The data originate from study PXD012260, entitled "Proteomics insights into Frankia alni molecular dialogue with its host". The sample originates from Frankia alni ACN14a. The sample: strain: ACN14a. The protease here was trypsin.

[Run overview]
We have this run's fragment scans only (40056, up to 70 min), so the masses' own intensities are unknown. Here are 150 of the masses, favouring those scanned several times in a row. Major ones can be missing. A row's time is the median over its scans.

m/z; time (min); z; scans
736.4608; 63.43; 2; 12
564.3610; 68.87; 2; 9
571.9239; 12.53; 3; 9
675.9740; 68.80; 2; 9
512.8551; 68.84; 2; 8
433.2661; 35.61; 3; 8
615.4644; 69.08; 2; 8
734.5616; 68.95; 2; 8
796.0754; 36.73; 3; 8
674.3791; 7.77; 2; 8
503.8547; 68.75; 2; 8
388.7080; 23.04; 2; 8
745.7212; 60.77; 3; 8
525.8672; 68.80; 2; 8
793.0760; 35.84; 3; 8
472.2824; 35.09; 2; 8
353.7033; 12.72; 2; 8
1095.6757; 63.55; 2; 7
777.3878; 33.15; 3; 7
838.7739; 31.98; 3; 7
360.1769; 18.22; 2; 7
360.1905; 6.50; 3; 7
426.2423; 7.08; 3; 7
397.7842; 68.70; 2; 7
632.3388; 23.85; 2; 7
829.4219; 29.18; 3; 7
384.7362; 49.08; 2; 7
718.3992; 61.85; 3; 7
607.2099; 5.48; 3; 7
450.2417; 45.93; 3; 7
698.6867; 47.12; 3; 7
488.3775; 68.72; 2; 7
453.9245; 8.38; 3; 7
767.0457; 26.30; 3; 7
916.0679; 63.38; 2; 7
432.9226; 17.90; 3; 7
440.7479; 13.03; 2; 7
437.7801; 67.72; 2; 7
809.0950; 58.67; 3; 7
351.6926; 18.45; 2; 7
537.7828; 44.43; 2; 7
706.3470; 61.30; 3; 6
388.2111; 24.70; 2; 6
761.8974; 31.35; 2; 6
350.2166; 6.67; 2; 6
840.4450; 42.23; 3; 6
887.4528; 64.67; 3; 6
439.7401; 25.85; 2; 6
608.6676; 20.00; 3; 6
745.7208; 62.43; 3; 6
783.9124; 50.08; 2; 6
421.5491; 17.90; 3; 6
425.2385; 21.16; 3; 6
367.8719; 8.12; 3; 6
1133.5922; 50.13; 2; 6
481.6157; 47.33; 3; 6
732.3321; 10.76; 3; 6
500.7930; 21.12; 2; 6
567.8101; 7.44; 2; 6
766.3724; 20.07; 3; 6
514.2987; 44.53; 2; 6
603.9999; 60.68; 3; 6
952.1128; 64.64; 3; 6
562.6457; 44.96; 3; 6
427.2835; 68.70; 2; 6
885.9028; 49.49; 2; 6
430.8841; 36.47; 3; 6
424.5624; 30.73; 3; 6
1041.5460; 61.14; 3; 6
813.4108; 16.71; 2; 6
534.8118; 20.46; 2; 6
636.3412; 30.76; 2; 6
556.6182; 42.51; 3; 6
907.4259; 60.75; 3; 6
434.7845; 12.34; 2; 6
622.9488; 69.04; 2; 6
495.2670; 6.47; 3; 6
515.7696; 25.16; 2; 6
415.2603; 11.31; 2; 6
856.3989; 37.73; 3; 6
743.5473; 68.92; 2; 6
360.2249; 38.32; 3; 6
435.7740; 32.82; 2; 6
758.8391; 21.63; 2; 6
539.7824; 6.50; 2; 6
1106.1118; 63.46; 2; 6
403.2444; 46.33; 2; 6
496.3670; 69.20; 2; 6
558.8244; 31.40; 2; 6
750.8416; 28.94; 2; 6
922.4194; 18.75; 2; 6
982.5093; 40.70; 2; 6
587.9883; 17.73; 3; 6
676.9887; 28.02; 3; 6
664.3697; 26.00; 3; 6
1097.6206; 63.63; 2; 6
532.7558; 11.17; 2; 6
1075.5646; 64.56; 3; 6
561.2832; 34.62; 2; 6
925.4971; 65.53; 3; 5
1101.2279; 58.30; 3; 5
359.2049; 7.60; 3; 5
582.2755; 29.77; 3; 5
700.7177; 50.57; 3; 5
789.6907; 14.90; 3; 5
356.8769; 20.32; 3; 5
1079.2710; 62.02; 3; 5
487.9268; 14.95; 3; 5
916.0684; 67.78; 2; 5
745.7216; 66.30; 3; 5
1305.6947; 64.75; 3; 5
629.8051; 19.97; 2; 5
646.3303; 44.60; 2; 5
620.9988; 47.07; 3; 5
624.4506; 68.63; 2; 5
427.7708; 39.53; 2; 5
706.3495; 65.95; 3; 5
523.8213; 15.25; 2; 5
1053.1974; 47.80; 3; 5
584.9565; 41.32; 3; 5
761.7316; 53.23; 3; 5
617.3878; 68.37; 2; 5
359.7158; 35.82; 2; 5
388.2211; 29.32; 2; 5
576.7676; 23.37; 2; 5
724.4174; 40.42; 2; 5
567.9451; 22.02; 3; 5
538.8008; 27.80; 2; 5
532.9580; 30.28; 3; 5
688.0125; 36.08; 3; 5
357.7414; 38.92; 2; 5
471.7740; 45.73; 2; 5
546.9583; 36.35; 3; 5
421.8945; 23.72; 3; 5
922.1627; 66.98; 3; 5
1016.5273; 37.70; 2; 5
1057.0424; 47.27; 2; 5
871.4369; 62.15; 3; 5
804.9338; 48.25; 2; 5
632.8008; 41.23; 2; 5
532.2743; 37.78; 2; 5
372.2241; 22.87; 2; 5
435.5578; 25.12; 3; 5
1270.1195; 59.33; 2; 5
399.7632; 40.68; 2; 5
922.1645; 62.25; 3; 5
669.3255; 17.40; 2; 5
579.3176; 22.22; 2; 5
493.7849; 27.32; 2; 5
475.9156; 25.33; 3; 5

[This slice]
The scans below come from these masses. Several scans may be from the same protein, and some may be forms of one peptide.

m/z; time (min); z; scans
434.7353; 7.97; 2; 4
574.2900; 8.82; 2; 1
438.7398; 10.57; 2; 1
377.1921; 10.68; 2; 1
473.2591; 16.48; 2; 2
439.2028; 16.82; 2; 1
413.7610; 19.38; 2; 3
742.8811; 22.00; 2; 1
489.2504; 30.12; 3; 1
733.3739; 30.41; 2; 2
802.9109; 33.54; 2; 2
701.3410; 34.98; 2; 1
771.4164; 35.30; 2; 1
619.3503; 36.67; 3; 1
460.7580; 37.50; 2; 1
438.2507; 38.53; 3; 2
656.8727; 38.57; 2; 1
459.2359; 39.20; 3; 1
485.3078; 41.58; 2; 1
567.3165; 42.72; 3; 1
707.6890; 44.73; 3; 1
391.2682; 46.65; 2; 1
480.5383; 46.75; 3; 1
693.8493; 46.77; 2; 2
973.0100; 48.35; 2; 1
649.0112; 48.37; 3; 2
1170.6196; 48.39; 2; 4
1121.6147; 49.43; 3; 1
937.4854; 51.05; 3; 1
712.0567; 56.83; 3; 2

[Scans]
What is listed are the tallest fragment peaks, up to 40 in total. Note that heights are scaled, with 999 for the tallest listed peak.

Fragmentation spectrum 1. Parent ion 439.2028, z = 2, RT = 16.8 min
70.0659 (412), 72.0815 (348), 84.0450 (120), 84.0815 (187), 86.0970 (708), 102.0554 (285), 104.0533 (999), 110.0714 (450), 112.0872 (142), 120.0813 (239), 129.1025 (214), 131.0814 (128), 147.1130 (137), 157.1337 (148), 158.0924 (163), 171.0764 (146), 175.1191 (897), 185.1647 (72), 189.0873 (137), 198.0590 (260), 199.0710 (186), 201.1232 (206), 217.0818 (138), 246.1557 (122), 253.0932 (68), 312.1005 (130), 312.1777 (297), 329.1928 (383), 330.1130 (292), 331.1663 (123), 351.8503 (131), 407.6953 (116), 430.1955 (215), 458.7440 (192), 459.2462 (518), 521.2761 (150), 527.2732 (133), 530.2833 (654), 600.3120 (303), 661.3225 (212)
Fragment assignments: {"175.1191": "y1", "312.1777": "y2", "459.2462": "y3", "530.2833": "y4", "661.3225": "y5", "331.1663": "y5^2", "217.0818": "b2", "158.0924": "y1-17", "199.0710": "b2-18", "330.1130": "b3-18", "102.0554": "a1", "189.0873": "a2", "430.1955": "precursor-18^2", "84.0450": "imm. E-18", "104.0533": "imm. M", "110.0714": "imm. H", "112.0872": "imm. R-17", "120.0813": "imm. F"}
Matches:
  ESMAFHR (confidence 0.99)
Source protein: DinB-like domain-containing protein (FRAAL4001, Q0RIM5)

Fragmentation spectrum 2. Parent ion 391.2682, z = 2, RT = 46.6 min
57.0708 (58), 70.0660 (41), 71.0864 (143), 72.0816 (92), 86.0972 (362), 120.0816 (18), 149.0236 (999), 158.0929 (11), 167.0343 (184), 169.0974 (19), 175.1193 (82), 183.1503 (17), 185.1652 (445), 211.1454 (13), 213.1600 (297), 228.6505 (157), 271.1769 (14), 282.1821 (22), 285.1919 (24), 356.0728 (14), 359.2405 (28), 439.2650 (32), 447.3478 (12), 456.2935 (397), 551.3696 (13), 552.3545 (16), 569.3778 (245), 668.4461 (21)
Fragment assignments: {"175.1193": "y1", "359.2405": "y3", "456.2935": "y4", "228.6505": "y4^2", "569.3778": "y5", "285.1919": "y5^2", "668.4461": "y6", "213.1600": "b2", "158.0929": "y1-17", "271.1769": "y2-17", "439.2650": "y4-17", "552.3545": "y5-17", "185.1652": "a2", "169.0974": "int(PA)", "183.1503": "int(LP-28)", "211.1454": "int(LP)", "282.1821": "int(LPA)", "70.0660": "imm. P", "72.0816": "imm. V", "86.0972": "imm. L/I"}
Matches:
  LVLPALR (confidence 0.99)
Source protein: Ribosomal RNA methyltransferase FtsJ domain-containing protein (FRAAL5183, Q0RFC3)

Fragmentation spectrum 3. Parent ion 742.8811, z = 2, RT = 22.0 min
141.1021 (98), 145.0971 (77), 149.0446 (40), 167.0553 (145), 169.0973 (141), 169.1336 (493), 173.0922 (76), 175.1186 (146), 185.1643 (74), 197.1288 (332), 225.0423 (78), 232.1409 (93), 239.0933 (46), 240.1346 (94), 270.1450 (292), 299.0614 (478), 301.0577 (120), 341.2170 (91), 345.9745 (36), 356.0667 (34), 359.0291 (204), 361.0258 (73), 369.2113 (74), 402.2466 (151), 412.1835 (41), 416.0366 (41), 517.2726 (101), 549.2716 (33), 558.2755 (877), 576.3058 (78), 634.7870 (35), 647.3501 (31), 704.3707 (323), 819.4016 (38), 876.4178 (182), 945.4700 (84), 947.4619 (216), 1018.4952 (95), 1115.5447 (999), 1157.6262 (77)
Fragment assignments: none
Matches: no peptide assigned

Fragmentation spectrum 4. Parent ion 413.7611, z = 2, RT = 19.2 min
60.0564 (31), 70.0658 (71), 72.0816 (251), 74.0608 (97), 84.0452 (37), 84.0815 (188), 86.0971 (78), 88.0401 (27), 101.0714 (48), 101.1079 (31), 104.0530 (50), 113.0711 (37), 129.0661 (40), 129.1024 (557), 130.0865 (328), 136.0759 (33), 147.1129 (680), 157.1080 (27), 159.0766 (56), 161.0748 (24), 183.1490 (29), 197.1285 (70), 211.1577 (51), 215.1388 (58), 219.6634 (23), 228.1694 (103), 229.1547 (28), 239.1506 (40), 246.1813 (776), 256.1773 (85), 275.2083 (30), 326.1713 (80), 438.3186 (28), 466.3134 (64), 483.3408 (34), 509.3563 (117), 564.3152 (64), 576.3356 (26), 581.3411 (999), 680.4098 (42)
Fragment assignments: {"147.1129": "y1", "246.1813": "y2", "256.1773": "b2", "466.3134": "b4", "581.3411": "b5", "680.4098": "b6", "129.1024": "y1-18", "130.0865": "y1-17", "228.1694": "y2-18", "229.1547": "y2-17", "239.1506": "b2-17", "564.3152": "b5-17", "438.3186": "a4", "197.1285": "int(VP)", "326.1713": "int(PLD)", "70.0658": "imm. P", "72.0816": "imm. V", "84.0815": "imm. K-17", "86.0971": "imm. L/I", "88.0401": "imm. D", "101.1079": "imm. K"}
Matches:
  RVPLDVK (confidence 0.99)
Source protein: Co-chaperonin GroES (groS, Q0RRM0)

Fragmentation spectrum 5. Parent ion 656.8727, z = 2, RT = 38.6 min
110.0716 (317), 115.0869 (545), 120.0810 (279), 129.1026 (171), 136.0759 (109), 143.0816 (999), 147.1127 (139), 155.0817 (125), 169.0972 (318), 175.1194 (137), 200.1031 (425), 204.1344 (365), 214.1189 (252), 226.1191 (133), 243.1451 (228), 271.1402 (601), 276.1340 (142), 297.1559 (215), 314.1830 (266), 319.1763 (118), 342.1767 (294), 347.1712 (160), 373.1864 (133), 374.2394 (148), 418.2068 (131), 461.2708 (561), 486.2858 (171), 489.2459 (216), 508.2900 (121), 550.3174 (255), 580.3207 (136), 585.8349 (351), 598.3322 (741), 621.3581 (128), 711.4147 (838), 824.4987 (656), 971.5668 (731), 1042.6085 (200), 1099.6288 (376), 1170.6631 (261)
Fragment assignments: {"147.1127": "y1", "204.1344": "y2", "374.2394": "y4", "461.2708": "y5", "598.3322": "y6", "711.4147": "y7", "824.4987": "y8", "971.5668": "y9", "486.2858": "y9^2", "1042.6085": "y10", "1099.6288": "y11", "550.3174": "y11^2", "1170.6631": "y12", "585.8349": "y12^2", "621.3581": "y13^2", "143.0816": "b2", "214.1189": "b3", "271.1402": "b4", "342.1767": "b5", "489.2459": "b6", "129.1026": "y1-18", "580.3207": "y6-18", "115.0869": "a2", "243.1451": "a4", "314.1830": "a5", "200.1031": "int(AAG)", "276.1340": "int(GAF)", "347.1712": "int(AGAF)", "110.0716": "imm. H", "120.0810": "imm. F"}
Matches:
  AAAGAFILHSGLGK (confidence 0.99)
Source protein: Membrane protein (FRAAL0925, Q0RS74)

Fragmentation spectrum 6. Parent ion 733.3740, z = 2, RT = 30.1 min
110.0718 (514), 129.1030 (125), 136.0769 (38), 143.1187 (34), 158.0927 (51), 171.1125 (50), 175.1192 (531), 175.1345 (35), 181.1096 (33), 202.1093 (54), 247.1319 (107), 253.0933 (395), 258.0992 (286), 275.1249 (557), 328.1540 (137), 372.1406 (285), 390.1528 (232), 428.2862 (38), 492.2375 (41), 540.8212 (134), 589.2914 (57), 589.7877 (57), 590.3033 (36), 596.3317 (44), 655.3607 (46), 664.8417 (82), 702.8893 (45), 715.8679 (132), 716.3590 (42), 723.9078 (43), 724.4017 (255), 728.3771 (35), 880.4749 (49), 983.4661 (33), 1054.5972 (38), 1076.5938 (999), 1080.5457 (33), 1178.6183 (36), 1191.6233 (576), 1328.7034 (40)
Fragment assignments: {"175.1192": "y1", "880.4749": "y7", "1076.5938": "y9", "1191.6233": "y10", "664.8417": "y11^2", "275.1249": "b2", "390.1528": "b3", "158.0927": "y1-17", "372.1406": "b3-18", "247.1319": "a2", "253.0933": "int(HD)", "110.0718": "imm. H", "136.0769": "imm. Y"}
Matches:
  HHDPVVMIQAYR (confidence 0.90)
Source protein: 4-hydroxy-3-methylbut-2-en-1-yl diphosphate synthase (flavodoxin) (ispG, Q0RDR2)

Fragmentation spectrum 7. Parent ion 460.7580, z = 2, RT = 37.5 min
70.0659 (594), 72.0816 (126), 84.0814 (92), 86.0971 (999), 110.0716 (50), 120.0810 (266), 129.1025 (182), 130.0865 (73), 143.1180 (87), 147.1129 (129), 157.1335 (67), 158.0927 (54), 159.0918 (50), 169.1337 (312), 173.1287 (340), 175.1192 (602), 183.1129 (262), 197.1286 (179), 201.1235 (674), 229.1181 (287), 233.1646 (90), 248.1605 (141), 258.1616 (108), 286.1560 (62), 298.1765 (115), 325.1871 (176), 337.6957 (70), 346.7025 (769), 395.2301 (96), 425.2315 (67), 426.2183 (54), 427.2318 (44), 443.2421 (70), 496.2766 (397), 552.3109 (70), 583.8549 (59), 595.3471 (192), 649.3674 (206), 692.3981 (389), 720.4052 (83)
Fragment assignments: {"147.1129": "y1", "248.1605": "y2", "395.2301": "y3", "496.2766": "y4", "595.3471": "y5", "298.1765": "y5^2", "692.3981": "y6", "346.7025": "y6^2", "229.1181": "b2", "129.1025": "y1-18", "130.0865": "y1-17", "337.6957": "y6-18^2", "201.1235": "a2", "169.1337": "int(PV-28)", "197.1286": "int(PV)", "70.0659": "imm. P", "72.0816": "imm. V", "84.0814": "imm. K-17", "86.0971": "imm. L/I", "120.0810": "imm. F"}
Matches:
  LDPVTFTK (confidence 0.99)
Source protein: Membrane protein (FRAAL0925, Q0RS74)

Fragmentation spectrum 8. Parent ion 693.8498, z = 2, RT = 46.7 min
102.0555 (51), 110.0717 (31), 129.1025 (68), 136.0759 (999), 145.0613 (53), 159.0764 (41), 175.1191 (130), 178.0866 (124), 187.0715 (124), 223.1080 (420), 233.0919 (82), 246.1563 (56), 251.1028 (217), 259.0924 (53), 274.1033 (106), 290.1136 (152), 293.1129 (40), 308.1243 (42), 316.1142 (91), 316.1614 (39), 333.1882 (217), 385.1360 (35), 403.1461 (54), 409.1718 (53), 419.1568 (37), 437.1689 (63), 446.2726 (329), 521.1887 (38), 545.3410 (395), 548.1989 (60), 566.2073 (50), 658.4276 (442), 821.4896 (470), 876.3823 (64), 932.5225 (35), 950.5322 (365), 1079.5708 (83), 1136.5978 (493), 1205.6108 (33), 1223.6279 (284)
Fragment assignments: {"175.1191": "y1", "246.1563": "y2", "333.1882": "y3", "446.2726": "y4", "545.3410": "y5", "658.4276": "y6", "821.4896": "y7", "950.5322": "y8", "1079.5708": "y9", "1136.5978": "y10", "1223.6279": "y11", "251.1028": "b2", "308.1243": "b3", "437.1689": "b4", "566.2073": "b5", "316.1614": "y3-17", "932.5225": "y8-18", "1205.6108": "y11-18", "233.0919": "b2-18", "290.1136": "b3-18", "419.1568": "b4-18", "548.1989": "b5-18", "223.1080": "a2", "409.1718": "a4", "145.0613": "int(SG)", "159.0764": "int(SA)", "187.0715": "int(GE)", "259.0924": "int(EE)", "274.1033": "int(SGE)", "293.1129": "int(EY)", "316.1142": "int(GEE)", "403.1461": "int(SGEE)", "102.0555": "imm. E", "136.0759": "imm. Y"}
Matches:
  YSGEEYLVLSAR (confidence 0.99)
Source protein: Co-chaperonin GroES (groS, Q0RRM0)

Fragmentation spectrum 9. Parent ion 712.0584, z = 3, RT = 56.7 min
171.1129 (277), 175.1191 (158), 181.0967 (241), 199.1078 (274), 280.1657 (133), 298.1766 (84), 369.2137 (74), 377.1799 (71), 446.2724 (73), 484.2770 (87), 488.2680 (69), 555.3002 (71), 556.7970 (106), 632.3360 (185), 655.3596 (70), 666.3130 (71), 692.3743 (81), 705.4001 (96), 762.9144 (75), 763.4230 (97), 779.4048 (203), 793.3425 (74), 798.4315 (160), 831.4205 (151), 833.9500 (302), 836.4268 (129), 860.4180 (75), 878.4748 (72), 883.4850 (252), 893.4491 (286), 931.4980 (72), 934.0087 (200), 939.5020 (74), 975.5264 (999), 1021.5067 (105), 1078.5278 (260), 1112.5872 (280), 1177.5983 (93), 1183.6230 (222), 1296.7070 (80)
Fragment assignments: {"175.1191": "y1", "779.4048": "y6", "878.4748": "y7", "975.5264": "y8", "488.2680": "y8^2", "1112.5872": "y9", "556.7970": "y9^2", "1183.6230": "y10", "1296.7070": "y11", "705.4001": "y12^2", "762.9144": "y13^2", "798.4315": "y14^2", "833.9500": "y15^2", "883.4850": "y16^2", "934.0087": "y17^2", "655.3596": "y18^3", "171.1129": "b2", "369.2137": "b4", "181.0967": "int(PT-18)", "199.1078": "int(PT)", "280.1657": "int(PTV-18)", "298.1766": "int(PTV)", "763.4230": "y13^2 iso1"}
Matches:
  GLPTVAADLLAHPVLTENFR (confidence 0.99)
Source protein: Uncharacterized protein (FRAAL2323, Q0RNB7)

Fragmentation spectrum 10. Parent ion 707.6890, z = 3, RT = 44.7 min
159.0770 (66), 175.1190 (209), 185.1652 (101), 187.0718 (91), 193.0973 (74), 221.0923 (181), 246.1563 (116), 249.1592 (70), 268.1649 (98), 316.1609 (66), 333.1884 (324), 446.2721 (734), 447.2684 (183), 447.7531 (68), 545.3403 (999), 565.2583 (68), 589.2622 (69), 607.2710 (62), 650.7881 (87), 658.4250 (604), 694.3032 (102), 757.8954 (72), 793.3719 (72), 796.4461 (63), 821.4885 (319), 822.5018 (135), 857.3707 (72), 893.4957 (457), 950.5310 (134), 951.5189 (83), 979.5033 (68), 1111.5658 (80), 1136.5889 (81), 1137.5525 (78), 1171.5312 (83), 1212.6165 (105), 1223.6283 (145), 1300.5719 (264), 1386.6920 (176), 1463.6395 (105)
Compared with scan 8, the neutral mass is about 734.36 Da heavier. The peaks in common include scan 8's y3, y4, y5, y6, y7, y8, y10 and y11. Shifted by that mass: that scan's b4 to 1171.5312 (b11 here), b5 to 1300.5719 (b12 here).
Fragment assignments: {"175.1190": "y1", "246.1563": "y2", "333.1884": "y3", "446.2721": "y4", "545.3403": "y5", "658.4250": "y6", "821.4885": "y7", "950.5310": "y8", "1136.5889": "y10", "1223.6283": "y11", "1386.6920": "y12", "757.8954": "y13^2", "979.5033": "y18^2", "221.0923": "b2", "607.2710": "b6", "1171.5312": "b11", "1300.5719": "b12", "650.7881": "b12^2", "1463.6395": "b13", "316.1609": "y3-17", "589.2622": "b6-18", "193.0973": "a2", "159.0770": "int(GT)"}
Matches:
  YGGTEVKYSGEEYLVLSAR (confidence 0.99)
Source protein: Co-chaperonin GroES (groS, Q0RRM0)
Likely also present: EGVDQPVALTSMPGVVQHTR (3+), giving b2 187.0718, y7 796.4461, y8 893.4957, y10 1111.5658, y11 1212.6165

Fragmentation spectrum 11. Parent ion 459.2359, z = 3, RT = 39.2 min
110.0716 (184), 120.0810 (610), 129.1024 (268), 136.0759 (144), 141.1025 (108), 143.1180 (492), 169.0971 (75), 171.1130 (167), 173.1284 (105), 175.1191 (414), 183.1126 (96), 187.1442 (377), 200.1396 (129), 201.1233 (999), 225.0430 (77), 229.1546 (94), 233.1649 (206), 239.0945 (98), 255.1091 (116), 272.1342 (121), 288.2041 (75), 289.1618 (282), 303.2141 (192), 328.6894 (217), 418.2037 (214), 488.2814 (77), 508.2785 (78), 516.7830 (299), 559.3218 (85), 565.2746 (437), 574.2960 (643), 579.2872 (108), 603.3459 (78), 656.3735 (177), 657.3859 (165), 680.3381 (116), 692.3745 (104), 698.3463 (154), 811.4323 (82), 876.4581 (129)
Fragment assignments: {"175.1191": "y1", "289.1618": "y2", "418.2037": "y3", "565.2746": "y4", "876.4581": "y7", "516.7830": "y8^2", "574.2960": "y9^2", "698.3463": "b6", "811.4323": "b7", "272.1342": "y2-17", "579.2872": "b5-18", "680.3381": "b6-18", "201.1233": "a2", "120.0810": "imm. F"}
Matches:
  DLDRPTLFENR (confidence 0.99)
Source protein: HTH-type transcriptional regulator (FRAAL1491, Q0RQM7)

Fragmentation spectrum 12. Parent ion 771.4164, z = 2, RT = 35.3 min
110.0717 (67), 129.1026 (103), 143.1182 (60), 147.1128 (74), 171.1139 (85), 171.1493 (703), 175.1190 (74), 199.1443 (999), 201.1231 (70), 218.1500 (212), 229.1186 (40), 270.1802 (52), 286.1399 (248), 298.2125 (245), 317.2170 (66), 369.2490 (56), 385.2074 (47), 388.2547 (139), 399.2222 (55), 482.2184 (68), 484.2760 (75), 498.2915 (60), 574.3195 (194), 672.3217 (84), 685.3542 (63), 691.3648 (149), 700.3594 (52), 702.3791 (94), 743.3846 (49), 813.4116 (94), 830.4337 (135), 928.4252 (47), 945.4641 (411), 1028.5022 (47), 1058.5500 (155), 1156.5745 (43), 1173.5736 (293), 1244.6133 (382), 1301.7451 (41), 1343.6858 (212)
Fragment assignments: {"147.1128": "y1", "218.1500": "y2", "317.2170": "y3", "388.2547": "y4", "574.3195": "y6", "702.3791": "y7", "830.4337": "y8", "945.4641": "y9", "1058.5500": "y10", "1173.5736": "y11", "1244.6133": "y12", "1343.6858": "y13", "199.1443": "b2", "298.2125": "b3", "369.2490": "b4", "484.2760": "b5", "129.1026": "y1-18", "201.1231": "y2-17", "685.3542": "y7-17", "813.4116": "y8-17", "171.1493": "a2", "143.1182": "int(VA-28)", "171.1139": "int(VA)", "229.1186": "int(DI)", "270.1802": "int(VVA)", "286.1399": "int(VAD)", "385.2074": "int(VVAD)", "399.2222": "int(VADI)"}
Matches:
  VVVADIDQQGEAVAK (confidence 0.90)
Source protein: Uncharacterized protein (FRAAL3059, Q0RLA2)

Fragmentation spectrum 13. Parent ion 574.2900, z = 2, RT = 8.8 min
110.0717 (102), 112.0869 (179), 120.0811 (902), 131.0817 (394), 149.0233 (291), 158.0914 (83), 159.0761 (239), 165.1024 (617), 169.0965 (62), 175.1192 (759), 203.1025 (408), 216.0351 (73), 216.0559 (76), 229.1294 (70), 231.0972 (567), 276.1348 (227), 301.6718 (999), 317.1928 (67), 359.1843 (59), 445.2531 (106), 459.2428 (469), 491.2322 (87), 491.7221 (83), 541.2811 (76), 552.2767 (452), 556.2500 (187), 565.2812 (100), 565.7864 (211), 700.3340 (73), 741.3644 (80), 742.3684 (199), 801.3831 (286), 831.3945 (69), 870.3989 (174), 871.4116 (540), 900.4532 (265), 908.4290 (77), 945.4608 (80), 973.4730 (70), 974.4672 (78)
Fragment assignments: none
Matches: no peptide assigned

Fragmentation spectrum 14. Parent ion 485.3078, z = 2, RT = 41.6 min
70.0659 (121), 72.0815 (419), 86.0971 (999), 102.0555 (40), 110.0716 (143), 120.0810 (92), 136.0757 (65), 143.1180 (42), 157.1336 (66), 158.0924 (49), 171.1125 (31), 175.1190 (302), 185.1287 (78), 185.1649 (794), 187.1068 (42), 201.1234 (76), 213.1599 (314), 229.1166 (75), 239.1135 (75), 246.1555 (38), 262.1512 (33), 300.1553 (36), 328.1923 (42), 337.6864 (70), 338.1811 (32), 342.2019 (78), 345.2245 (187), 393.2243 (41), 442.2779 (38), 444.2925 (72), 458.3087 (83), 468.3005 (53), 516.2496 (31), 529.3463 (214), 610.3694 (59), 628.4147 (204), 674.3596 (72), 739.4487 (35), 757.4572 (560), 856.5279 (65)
Fragment assignments: {"175.1190": "y1", "246.1555": "y2", "345.2245": "y3", "458.3087": "y4", "529.3463": "y5", "628.4147": "y6", "757.4572": "y7", "856.5279": "y8", "213.1599": "b2", "342.2019": "b3", "158.0924": "y1-17", "739.4487": "y7-18", "185.1649": "a2", "143.1180": "int(VA-28)", "157.1336": "int(AL-28)", "171.1125": "int(VA)", "185.1287": "int(AL)", "201.1234": "int(VE-28)", "229.1166": "int(VE)", "300.1553": "int(EVA)", "72.0815": "imm. V", "86.0971": "imm. L/I", "102.0555": "imm. E"}
Matches:
  IVEVALVAR (confidence 0.99)
Source protein: DinB-like domain-containing protein (FRAAL4001, Q0RIM5)

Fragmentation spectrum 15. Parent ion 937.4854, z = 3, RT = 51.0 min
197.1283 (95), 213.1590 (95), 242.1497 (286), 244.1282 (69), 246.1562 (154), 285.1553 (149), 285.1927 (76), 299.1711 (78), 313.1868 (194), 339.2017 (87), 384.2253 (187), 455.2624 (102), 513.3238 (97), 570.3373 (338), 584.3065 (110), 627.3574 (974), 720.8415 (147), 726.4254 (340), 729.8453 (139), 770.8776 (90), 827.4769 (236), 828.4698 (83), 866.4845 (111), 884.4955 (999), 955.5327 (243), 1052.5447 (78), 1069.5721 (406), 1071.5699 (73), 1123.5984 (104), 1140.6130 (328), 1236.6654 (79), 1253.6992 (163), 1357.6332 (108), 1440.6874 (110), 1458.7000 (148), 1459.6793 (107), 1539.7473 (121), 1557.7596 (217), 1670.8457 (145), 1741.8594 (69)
Fragment assignments: {"246.1562": "y2", "570.3373": "y6", "627.3574": "y7", "726.4254": "y8", "827.4769": "y9", "884.4955": "y10", "955.5327": "y11", "1069.5721": "y12", "1140.6130": "y13", "1253.6992": "y14", "242.1497": "b3", "313.1868": "b4", "384.2253": "b5", "455.2624": "b6", "584.3065": "b7", "1357.6332": "b14", "1458.7000": "b15", "729.8453": "b15^2", "1557.7596": "b16", "1670.8457": "b17", "1741.8594": "b18", "866.4845": "y10-18", "1052.5447": "y12-17", "1123.5984": "y13-17", "1236.6654": "y14-17", "1440.6874": "b15-18", "720.8415": "b15-18^2", "1539.7473": "b16-18", "285.1927": "a4", "213.1590": "int(VI)", "299.1711": "int(IAN)", "339.2017": "int(PAVA)"}
Matches:
  AAVAAAESTYGHLDTVIANAGTVGGPAVAR (confidence 0.99)
Source protein: Uncharacterized protein (FRAAL3059, Q0RLA2)

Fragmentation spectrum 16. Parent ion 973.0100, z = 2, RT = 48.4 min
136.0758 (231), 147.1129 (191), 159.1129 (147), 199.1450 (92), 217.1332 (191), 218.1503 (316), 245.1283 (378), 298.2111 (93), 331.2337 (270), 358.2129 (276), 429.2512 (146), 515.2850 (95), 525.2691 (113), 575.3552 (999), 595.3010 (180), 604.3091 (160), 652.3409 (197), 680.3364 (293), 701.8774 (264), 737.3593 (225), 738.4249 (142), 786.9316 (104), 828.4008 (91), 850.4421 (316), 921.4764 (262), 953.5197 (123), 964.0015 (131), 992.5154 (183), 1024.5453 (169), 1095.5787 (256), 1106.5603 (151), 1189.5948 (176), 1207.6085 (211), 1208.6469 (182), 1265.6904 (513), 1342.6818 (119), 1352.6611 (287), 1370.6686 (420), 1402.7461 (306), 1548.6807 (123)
Fragment assignments: {"147.1129": "y1", "218.1503": "y2", "331.2337": "y3", "575.3552": "y5", "738.4249": "y6", "1024.5453": "y9", "1095.5787": "y10", "1265.6904": "y12", "1402.7461": "y13", "701.8774": "y13^2", "786.9316": "y15^2", "680.3364": "b7", "737.3593": "b8", "850.4421": "b9", "921.4764": "b10", "992.5154": "b11", "1106.5603": "b12", "1207.6085": "b13", "604.3091": "b13^2", "1370.6686": "b14", "525.2691": "b6-18", "1189.5948": "b13-18", "595.3010": "b13-18^2", "1352.6611": "b14-18", "652.3409": "a7", "1342.6818": "a14", "964.0015": "precursor-18^2", "217.1332": "int(PF-28)", "245.1283": "int(PF)", "358.2129": "int(PFL)", "429.2512": "int(PFLA)", "136.0758": "imm. Y"}
Matches:
  ATAEGLHGLAANTYPFLAK (confidence 0.99)
Source protein: Membrane protein (FRAAL0925, Q0RS74)

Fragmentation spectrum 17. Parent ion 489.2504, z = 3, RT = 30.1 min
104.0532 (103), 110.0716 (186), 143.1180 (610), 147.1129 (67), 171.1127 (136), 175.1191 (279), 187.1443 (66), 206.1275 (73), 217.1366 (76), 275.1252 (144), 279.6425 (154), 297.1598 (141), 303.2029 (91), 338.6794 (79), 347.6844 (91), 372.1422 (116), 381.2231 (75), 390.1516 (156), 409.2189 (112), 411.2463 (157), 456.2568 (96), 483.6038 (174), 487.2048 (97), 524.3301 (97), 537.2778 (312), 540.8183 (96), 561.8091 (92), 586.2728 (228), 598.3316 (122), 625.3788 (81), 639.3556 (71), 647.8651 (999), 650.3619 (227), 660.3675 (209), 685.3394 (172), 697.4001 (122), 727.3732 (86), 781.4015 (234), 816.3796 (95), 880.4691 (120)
Same neutral mass as scan 6, at another charge and at about the same time. The peaks in common include scan 6's b2, b3, y1 and y7.
Fragment assignments: {"175.1191": "y1", "409.2189": "y3", "537.2778": "y4", "650.3619": "y5", "781.4015": "y6", "880.4691": "y7", "275.1252": "b2", "390.1516": "b3", "487.2048": "b4", "586.2728": "b5", "685.3394": "b6", "816.3796": "b7", "372.1422": "b3-18", "104.0532": "imm. M", "110.0716": "imm. H"}
Matches:
  HHDPVVMIQAYR (confidence 0.99)
Source protein: 4-hydroxy-3-methylbut-2-en-1-yl diphosphate synthase (flavodoxin) (ispG, Q0RDR2)
Likely also present: AVVDRGELTLHVR (3+), giving b2 171.1127, y3 411.2463, y4 524.3301, b6 598.3316, y5 625.3788, b7 727.3732

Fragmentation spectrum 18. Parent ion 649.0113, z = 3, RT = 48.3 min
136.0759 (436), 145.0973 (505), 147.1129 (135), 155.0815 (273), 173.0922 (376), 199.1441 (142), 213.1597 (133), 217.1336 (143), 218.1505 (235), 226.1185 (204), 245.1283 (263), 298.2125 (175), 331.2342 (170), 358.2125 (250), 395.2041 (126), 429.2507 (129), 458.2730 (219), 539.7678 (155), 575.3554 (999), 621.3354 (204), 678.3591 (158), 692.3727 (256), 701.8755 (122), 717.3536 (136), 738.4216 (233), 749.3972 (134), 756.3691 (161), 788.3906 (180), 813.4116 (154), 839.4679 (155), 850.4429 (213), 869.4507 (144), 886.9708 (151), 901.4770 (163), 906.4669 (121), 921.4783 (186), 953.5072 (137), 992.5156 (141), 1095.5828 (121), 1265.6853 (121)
Same neutral mass as scan 16, at another charge and at about the same time. The peaks in common include scan 16's y1, y2, y3, y5, y6, y10, y12 and y13^2.
Fragment assignments: {"147.1129": "y1", "218.1505": "y2", "331.2342": "y3", "575.3554": "y5", "738.4216": "y6", "839.4679": "y7", "953.5072": "y8", "1095.5828": "y10", "1265.6853": "y12", "701.8755": "y13^2", "886.9708": "y17^2", "173.0922": "b2", "850.4429": "b9", "921.4783": "b10", "992.5156": "b11", "155.0815": "b2-18", "226.1185": "b3-18", "145.0973": "a2", "217.1336": "int(PF-28)", "245.1283": "int(PF)", "358.2125": "int(PFL)", "429.2507": "int(PFLA)", "136.0759": "imm. Y"}
Matches:
  ATAEGLHGLAANTYPFLAK (confidence 0.99)
Source protein: Membrane protein (FRAAL0925, Q0RS74)

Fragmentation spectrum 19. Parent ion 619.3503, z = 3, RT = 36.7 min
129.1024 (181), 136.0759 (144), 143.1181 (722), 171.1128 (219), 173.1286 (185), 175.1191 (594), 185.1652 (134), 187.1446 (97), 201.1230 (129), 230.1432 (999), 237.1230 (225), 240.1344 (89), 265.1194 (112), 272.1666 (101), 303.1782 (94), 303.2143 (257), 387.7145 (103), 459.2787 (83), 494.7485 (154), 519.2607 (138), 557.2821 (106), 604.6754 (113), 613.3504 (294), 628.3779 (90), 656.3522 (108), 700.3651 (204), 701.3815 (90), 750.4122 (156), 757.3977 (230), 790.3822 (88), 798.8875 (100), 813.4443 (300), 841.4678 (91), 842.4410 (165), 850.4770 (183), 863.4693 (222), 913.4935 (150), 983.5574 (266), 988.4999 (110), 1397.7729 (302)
Fragment assignments: {"175.1191": "y1", "459.2787": "y3", "230.1432": "y3^2", "387.7145": "y6^2", "628.3779": "y11^2", "750.4122": "y13^2", "201.1230": "b2", "700.3651": "b6", "813.4443": "b7", "983.5574": "b9", "1397.7729": "b13", "841.4678": "b15^2", "557.2821": "y4-17", "656.3522": "y5-17", "757.3977": "y6-17", "913.4935": "y8-17", "863.4693": "y15-17^2", "173.1286": "a2", "613.3504": "precursor-18^3", "143.1181": "int(LG-28)", "171.1128": "int(LG)"}
Matches:
  ISRDEVLLGVTVDQRR (confidence 0.99)
Source protein: Uncharacterized protein (FRAAL2323, Q0RNB7)

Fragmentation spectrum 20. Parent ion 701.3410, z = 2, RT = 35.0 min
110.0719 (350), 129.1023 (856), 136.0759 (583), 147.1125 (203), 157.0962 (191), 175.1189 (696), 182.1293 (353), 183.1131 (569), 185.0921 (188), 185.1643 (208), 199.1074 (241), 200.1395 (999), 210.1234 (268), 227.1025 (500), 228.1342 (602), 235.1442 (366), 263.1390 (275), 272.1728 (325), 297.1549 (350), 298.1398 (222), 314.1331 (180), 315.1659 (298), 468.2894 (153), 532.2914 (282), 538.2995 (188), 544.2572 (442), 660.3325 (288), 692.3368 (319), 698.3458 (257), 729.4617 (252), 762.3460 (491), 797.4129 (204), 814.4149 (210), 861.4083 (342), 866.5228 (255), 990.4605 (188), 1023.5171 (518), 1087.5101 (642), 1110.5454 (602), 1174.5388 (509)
Fragment assignments: {"175.1189": "y1", "272.1728": "y2", "532.2914": "y4", "762.3460": "y6", "861.4083": "y7", "990.4605": "y8", "1087.5101": "y9", "544.2572": "y9^2", "1174.5388": "y10", "228.1342": "b2", "315.1659": "b3", "468.2894": "y4-64", "698.3458": "y6-64", "797.4129": "y7-64", "1023.5171": "y9-64", "1110.5454": "y10-64", "210.1234": "b2-18", "297.1549": "b3-18", "298.1398": "b3-17", "200.1395": "a2", "692.3368": "precursor-18^2", "157.0962": "int(SP-28)", "185.0921": "int(SP)", "199.1074": "int(PE-28)", "227.1025": "int(PE)", "314.1331": "int(SPE)"}
Matches:
  QVSPEVDDLM(+15.99)PR (confidence 0.99)
Source protein: VWFA domain-containing protein (FRAAL3897, Q0RIX5)

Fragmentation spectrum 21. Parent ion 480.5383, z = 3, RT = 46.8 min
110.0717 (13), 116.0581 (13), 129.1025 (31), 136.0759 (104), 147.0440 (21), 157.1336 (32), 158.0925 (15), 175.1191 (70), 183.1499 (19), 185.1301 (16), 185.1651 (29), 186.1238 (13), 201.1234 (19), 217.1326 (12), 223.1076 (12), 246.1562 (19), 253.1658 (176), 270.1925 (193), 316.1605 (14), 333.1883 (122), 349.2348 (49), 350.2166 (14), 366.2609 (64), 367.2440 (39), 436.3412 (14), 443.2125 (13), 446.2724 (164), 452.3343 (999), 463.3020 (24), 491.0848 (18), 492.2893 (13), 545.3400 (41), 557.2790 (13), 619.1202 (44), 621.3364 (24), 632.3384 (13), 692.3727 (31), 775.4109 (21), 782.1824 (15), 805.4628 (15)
Compared with scan 8, the neutral mass is about 52.91 Da heavier. Shared peaks include scan 8's y1, y2, y3, y4 and y5. Moved by the same mass: scan 8's b5 to 619.1202.
Fragment assignments: {"175.1191": "y1", "246.1562": "y2", "333.1883": "y3", "446.2724": "y4", "545.3400": "y5", "619.1202": "b5", "782.1824": "b6", "158.0925": "y1-17", "316.1605": "y3-17", "223.1076": "a2", "136.0759": "imm. Y"}
Matches:
  YSGEEYLVLSAR plus an iron(III) ion in place of three protons (+52.911 Da), site not determined (confidence 0.90)
Source protein: Co-chaperonin GroES (groS, Q0RRM0)

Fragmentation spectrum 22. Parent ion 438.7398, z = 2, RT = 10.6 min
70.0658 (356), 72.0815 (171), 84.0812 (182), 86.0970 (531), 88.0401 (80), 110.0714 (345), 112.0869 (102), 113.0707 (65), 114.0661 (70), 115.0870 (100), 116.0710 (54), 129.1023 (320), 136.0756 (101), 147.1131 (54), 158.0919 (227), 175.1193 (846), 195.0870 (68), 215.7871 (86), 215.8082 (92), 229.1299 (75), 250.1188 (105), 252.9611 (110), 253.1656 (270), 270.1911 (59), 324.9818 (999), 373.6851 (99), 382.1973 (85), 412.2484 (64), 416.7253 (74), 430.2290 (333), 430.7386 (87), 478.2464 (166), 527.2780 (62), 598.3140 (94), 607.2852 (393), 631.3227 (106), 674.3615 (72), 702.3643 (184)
Fragment assignments: {"175.1193": "y1", "478.2464": "y4", "607.2852": "y5", "382.1973": "y6^2", "270.1911": "b2", "631.3227": "b5", "702.3643": "b6", "158.0919": "y1-17", "229.1299": "y2-17", "373.6851": "y6-17^2", "253.1656": "b2-17", "674.3615": "a6", "430.2290": "precursor-17^2", "86.0970": "imm. L/I", "112.0869": "imm. R-17"}
Matches:
  LRETMAR (confidence 0.98)
Source protein: DinB-like domain-containing protein (FRAAL4001, Q0RIM5)

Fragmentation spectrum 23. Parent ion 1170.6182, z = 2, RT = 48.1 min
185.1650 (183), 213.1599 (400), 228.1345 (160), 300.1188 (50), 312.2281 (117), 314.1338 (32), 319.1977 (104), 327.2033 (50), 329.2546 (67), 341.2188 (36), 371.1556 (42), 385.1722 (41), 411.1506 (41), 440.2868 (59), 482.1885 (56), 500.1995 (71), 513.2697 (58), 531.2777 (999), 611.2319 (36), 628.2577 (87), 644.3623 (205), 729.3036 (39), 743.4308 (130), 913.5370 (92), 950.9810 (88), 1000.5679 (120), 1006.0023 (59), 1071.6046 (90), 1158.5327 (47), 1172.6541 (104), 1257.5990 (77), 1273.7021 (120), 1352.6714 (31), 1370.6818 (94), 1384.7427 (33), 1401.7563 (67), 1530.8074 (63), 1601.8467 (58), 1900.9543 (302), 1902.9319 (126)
Fragment assignments: {"319.1977": "y3", "531.2777": "y5", "644.3623": "y6", "743.4308": "y7", "913.5370": "y9", "1000.5679": "y10", "1071.6046": "y11", "1172.6541": "y12", "1273.7021": "y13", "1401.7563": "y14", "1530.8074": "y15", "1601.8467": "y16", "1900.9543": "y19", "950.9810": "y19^2", "213.1599": "b2", "312.2281": "b3", "440.2868": "b4", "513.2697": "y5-18", "1384.7427": "y14-17", "1006.0023": "y20-18^2", "185.1650": "a2", "228.1345": "int(VQ)", "300.1188": "int(PSD)", "314.1338": "int(PDT)", "327.2033": "int(VVQ)", "371.1556": "int(PSDA)", "385.1722": "int(PDTA)", "500.1995": "int(PSDAE)", "628.2577": "int(PSDAEQ)"}
Matches:
  IVVQPSDAEQTTASGIVIPDTAK (confidence 0.99)
Source protein: Co-chaperonin GroES (groS, Q0RRM0)

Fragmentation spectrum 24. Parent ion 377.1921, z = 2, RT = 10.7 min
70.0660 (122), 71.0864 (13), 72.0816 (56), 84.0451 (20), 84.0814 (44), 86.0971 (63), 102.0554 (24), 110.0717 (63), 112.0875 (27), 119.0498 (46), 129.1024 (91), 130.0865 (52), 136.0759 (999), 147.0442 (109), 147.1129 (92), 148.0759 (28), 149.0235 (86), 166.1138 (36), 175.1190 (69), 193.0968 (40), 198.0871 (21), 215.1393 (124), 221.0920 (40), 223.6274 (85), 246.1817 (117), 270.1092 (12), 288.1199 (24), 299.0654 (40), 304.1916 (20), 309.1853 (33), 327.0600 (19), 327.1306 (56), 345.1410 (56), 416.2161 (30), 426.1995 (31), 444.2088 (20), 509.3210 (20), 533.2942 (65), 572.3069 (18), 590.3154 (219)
Fragment assignments: {"147.1129": "y1", "246.1817": "y2", "533.2942": "y5", "590.3154": "y6", "221.0920": "b2", "129.1024": "y1-18", "130.0865": "y1-17", "572.3069": "y6-18", "193.0968": "a2", "270.1092": "int(GTE-18)", "288.1199": "int(GTE)", "345.1410": "int(GGTE)", "72.0816": "imm. V", "84.0451": "imm. E-18", "84.0814": "imm. K-17", "102.0554": "imm. E", "136.0759": "imm. Y"}
Matches:
  YGGTEVK (confidence 0.99)
Source protein: Co-chaperonin GroES (groS, Q0RRM0)

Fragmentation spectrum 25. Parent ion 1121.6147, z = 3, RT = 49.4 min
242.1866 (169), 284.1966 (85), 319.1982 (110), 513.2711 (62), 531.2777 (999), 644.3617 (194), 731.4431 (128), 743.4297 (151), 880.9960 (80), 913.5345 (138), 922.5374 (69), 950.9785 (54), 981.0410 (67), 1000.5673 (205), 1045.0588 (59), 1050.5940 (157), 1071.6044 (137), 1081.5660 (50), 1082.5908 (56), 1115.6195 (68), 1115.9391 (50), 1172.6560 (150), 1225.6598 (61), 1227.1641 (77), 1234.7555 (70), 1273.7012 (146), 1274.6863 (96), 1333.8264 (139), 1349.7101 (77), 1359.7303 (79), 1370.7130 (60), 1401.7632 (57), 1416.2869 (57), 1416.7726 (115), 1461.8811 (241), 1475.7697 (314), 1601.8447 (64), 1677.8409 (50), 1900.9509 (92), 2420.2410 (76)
Fragment assignments: {"319.1982": "y3", "531.2777": "y5", "644.3617": "y6", "743.4297": "y7", "913.5345": "y9", "1000.5673": "y10", "1071.6044": "y11", "1172.6560": "y12", "1273.7012": "y13", "1401.7632": "y14", "1601.8447": "y16", "1900.9509": "y19", "950.9785": "y19^2", "1370.7130": "y26^2", "1475.7697": "y28^2", "284.1966": "b3", "1234.7555": "b11", "1333.8264": "b12", "1461.8811": "b13", "731.4431": "b13^2", "880.9960": "b16^2", "981.0410": "b18^2", "1045.0588": "b19^2", "1359.7303": "b26^2", "1416.2869": "b27^2", "513.2711": "y5-18", "242.1866": "int(IK)"}
Matches:
  VAIKPLEDRIVVQPSDAEQTTASGIVIPDTAK as its M+1 isotope (confidence 0.99)
Source protein: Co-chaperonin GroES (groS, Q0RRM0)

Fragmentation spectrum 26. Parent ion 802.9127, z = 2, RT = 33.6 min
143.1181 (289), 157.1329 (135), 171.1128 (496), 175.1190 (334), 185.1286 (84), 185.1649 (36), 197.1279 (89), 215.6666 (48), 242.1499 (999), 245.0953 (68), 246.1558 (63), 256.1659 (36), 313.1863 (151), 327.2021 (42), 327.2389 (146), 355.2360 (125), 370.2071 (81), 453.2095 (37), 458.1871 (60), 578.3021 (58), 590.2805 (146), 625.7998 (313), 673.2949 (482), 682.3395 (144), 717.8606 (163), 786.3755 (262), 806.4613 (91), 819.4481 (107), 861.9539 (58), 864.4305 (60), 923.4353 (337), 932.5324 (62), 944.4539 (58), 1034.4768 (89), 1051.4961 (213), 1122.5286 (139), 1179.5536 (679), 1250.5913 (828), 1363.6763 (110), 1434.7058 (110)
Fragment assignments: {"175.1190": "y1", "453.2095": "y3", "673.2949": "y5", "786.3755": "y6", "923.4353": "y7", "1051.4961": "y8", "1122.5286": "y9", "1179.5536": "y10", "590.2805": "y10^2", "1250.5913": "y11", "625.7998": "y11^2", "1363.6763": "y12", "682.3395": "y12^2", "1434.7058": "y13", "717.8606": "y13^2", "171.1128": "b2", "242.1499": "b3", "355.2360": "b4", "819.4481": "b9", "932.5324": "b10", "1034.4768": "y8-17", "143.1181": "a2", "327.2389": "a4", "157.1329": "int(AI-28)", "185.1286": "int(AI)", "256.1659": "int(AIA)", "313.1863": "int(AIAG)"}
Matches:
  AVAIAGAQHIGYYDR (confidence 0.99)
Source protein: Uncharacterized protein (FRAAL2323, Q0RNB7)

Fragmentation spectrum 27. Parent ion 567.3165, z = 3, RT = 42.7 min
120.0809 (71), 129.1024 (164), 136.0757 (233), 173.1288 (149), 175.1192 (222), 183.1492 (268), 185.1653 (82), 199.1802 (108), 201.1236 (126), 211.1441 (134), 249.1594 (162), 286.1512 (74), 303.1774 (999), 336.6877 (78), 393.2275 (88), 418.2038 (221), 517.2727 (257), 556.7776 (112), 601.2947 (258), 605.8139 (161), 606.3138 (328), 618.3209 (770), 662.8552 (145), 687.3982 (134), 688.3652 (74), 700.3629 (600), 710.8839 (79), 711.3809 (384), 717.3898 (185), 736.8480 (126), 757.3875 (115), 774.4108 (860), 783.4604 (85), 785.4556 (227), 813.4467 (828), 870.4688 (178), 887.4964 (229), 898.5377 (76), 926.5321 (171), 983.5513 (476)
Relative to scan 19, the neutral mass is about 156.10 Da lighter. Shared peaks include that scan's b2, b6, b7, b9 and y1. Shifted by that mass: that scan's y3 to 303.1774 (y2 here).
Fragment assignments: {"175.1192": "y1", "303.1774": "y2", "418.2038": "y3", "517.2727": "y4", "618.3209": "y5", "717.3898": "y6", "774.4108": "y7", "887.4964": "y8", "201.1236": "b2", "601.2947": "b5", "700.3629": "b6", "813.4467": "b7", "926.5321": "b8", "983.5513": "b9", "286.1512": "y2-17", "757.3875": "y7-17", "870.4688": "y8-17", "173.1288": "a2", "785.4556": "a7", "898.5377": "a8"}
Matches:
  ISRDEVLLGVTVDQR (confidence 0.99)
Source protein: Uncharacterized protein (FRAAL2323, Q0RNB7)

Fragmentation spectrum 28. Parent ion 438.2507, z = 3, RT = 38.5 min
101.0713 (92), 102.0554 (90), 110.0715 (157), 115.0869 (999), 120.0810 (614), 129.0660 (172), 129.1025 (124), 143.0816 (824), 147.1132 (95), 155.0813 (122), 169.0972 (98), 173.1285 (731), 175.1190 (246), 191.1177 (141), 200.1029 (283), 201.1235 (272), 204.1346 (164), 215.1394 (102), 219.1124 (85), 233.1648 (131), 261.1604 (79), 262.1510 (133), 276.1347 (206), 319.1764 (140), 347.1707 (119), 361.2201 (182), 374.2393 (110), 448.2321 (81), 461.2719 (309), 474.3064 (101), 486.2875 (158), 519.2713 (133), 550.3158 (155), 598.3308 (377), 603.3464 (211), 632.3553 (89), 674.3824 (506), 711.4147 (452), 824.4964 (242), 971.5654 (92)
Same neutral mass as scan 5, in a different charge state and at about the same time. Shared peaks include that scan's y4, y5, y6, y7, y8, y9, y9^2 and y11^2.
Fragment assignments: {"147.1132": "y1", "204.1346": "y2", "374.2393": "y4", "461.2719": "y5", "598.3308": "y6", "711.4147": "y7", "824.4964": "y8", "971.5654": "y9", "486.2875": "y9^2", "550.3158": "y11^2", "143.0816": "b2", "129.1025": "y1-18", "115.0869": "a2", "101.0713": "int(AG-28)", "129.0660": "int(AG)", "191.1177": "int(AF-28)", "200.1029": "int(AAG)", "219.1124": "int(AF)", "233.1648": "int(FI-28)", "261.1604": "int(FI)", "276.1347": "int(GAF)", "347.1707": "int(AGAF)", "110.0715": "imm. H", "120.0810": "imm. F"}
Matches:
  AAAGAFILHSGLGK (confidence 0.99)
Source protein: Membrane protein (FRAAL0925, Q0RS74)

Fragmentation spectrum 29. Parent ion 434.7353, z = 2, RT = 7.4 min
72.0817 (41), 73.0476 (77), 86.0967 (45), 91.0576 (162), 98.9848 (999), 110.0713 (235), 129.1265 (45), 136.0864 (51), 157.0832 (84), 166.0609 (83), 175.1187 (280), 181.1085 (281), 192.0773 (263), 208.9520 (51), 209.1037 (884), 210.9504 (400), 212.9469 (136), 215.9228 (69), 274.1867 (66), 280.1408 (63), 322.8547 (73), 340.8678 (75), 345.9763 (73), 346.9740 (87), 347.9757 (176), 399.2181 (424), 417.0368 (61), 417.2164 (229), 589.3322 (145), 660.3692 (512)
Fragment assignments: {"175.1187": "y1", "589.3322": "y5", "660.3692": "y6", "399.2181": "y7^2", "209.1037": "b2", "280.1408": "b3", "181.1085": "a2", "86.0967": "imm. L/I", "110.0713": "imm. H"}
Matches:
  AHAATIER (confidence 0.99)
Source protein: Ferredoxin--NADP reductase (FRAAL1022, Q0RRX8)

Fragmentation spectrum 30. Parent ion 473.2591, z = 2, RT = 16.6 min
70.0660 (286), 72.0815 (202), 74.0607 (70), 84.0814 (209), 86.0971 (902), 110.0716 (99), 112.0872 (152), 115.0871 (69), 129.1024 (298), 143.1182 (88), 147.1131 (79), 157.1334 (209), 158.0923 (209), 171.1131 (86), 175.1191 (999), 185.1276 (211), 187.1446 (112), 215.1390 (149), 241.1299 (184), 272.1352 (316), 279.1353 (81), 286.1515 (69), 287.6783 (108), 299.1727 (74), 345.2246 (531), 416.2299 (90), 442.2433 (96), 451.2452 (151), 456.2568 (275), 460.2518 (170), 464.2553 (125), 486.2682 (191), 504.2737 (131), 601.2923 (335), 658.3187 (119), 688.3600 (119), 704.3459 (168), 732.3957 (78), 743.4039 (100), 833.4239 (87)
Fragment assignments: {"175.1191": "y1", "345.2246": "y3", "460.2518": "y4", "688.3600": "y6", "486.2682": "b4", "601.2923": "b5", "158.0923": "y1-17", "442.2433": "y4-18", "279.1353": "y5-18^2", "241.1299": "b2-17", "464.2553": "precursor-18^2", "143.1182": "int(LG-28)", "171.1131": "int(LG)", "187.1446": "int(TI-28)", "215.1390": "int(TI)", "74.0607": "imm. T", "86.0971": "imm. L/I", "112.0872": "imm. R-17"}
Matches:
  RTIDDLGR (confidence 0.55)
  GRLDSELR (confidence 0.15)
  RTIDLDGR (confidence 0.05)

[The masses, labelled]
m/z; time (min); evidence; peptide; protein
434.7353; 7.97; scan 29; AHAATIER; FRAAL1022
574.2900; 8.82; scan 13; no label; -
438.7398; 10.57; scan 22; LRETMAR; DinB-like domain-containing protein (Q0RIM5)
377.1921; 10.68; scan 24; YGGTEVK; groS
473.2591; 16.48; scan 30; RTIDDLGR (uncertain); -
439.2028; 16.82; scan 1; ESMAFHR; DinB-like domain-containing protein (Q0RIM5)
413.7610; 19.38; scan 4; RVPLDVK; groS
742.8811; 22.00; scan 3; no label; -
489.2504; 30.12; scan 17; HHDPVVMIQAYR; ispG
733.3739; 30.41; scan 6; HHDPVVMIQAYR; ispG
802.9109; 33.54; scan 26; AVAIAGAQHIGYYDR; Uncharacterized protein (Q0RNB7)
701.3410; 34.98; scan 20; QVSPEVDDLM(+15.99)PR; VWFA domain-containing protein (Q0RIX5)
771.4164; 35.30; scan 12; VVVADIDQQGEAVAK; Uncharacterized protein (Q0RLA2)
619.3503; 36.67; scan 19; ISRDEVLLGVTVDQRR; Uncharacterized protein (Q0RNB7)
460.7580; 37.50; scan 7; LDPVTFTK; Membrane protein (Q0RS74)
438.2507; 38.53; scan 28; AAAGAFILHSGLGK; Membrane protein (Q0RS74)
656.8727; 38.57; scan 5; AAAGAFILHSGLGK; Membrane protein (Q0RS74)
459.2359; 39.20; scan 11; DLDRPTLFENR; HTH-type transcriptional regulator (Q0RQM7)
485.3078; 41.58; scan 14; IVEVALVAR; DinB-like domain-containing protein (Q0RIM5)
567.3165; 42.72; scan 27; ISRDEVLLGVTVDQR; Uncharacterized protein (Q0RNB7)
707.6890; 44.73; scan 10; YGGTEVKYSGEEYLVLSAR; groS
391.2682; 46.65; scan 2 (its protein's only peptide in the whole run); LVLPALR; Ribosomal RNA methyltransferase FtsJ domain-containing protein (Q0RFC3) (rests on one peptide)
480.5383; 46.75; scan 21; YSGEEYLVLSAR, carrying an iron(III) ion in place of three protons (+52.911 Da) at an undetermined site; groS
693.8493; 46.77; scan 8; YSGEEYLVLSAR; groS
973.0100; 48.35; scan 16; ATAEGLHGLAANTYPFLAK; Membrane protein (Q0RS74)
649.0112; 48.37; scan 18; ATAEGLHGLAANTYPFLAK; Membrane protein (Q0RS74)
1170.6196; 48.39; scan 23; IVVQPSDAEQTTASGIVIPDTAK; groS
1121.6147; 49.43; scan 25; VAIKPLEDRIVVQPSDAEQTTASGIVIPDTAK as its M+1 isotope; groS
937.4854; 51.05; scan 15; AAVAAAESTYGHLDTVIANAGTVGGPAVAR; Uncharacterized protein (Q0RLA2)
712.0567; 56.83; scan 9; GLPTVAADLLAHPVLTENFR; Uncharacterized protein (Q0RNB7)

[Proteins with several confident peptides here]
- Scans 1, 14 and 22: 3 peptides of DinB-like domain-containing protein (FRAAL4001, Q0RIM5). These scans cover residues 74-80, 127-133 and 149-157 of its 176 residues.
- Scans 4, 8, 10, 21, 23, 24 and 25: 6 peptides of Co-chaperonin GroES (groS, Q0RRM0). These scans cover residues 7-38, 59-65 and 75-93 of its 101 residues.
- Scans 5, 7, 16, 18 and 28: 3 peptides of Membrane protein (FRAAL0925, Q0RS74). These scans cover residues 17-30 and 36-62 of its 148 residues.
- Scans 9, 19, 26 and 27: 4 peptides of Uncharacterized protein (FRAAL2323, Q0RNB7). These scans cover residues 33-67 and 351-366 of its 387 residues.
- Scans 12 and 15: 2 peptides of Uncharacterized protein (FRAAL3059, Q0RLA2). These scans cover residues 9-23 and 47-76 of its 262 residues.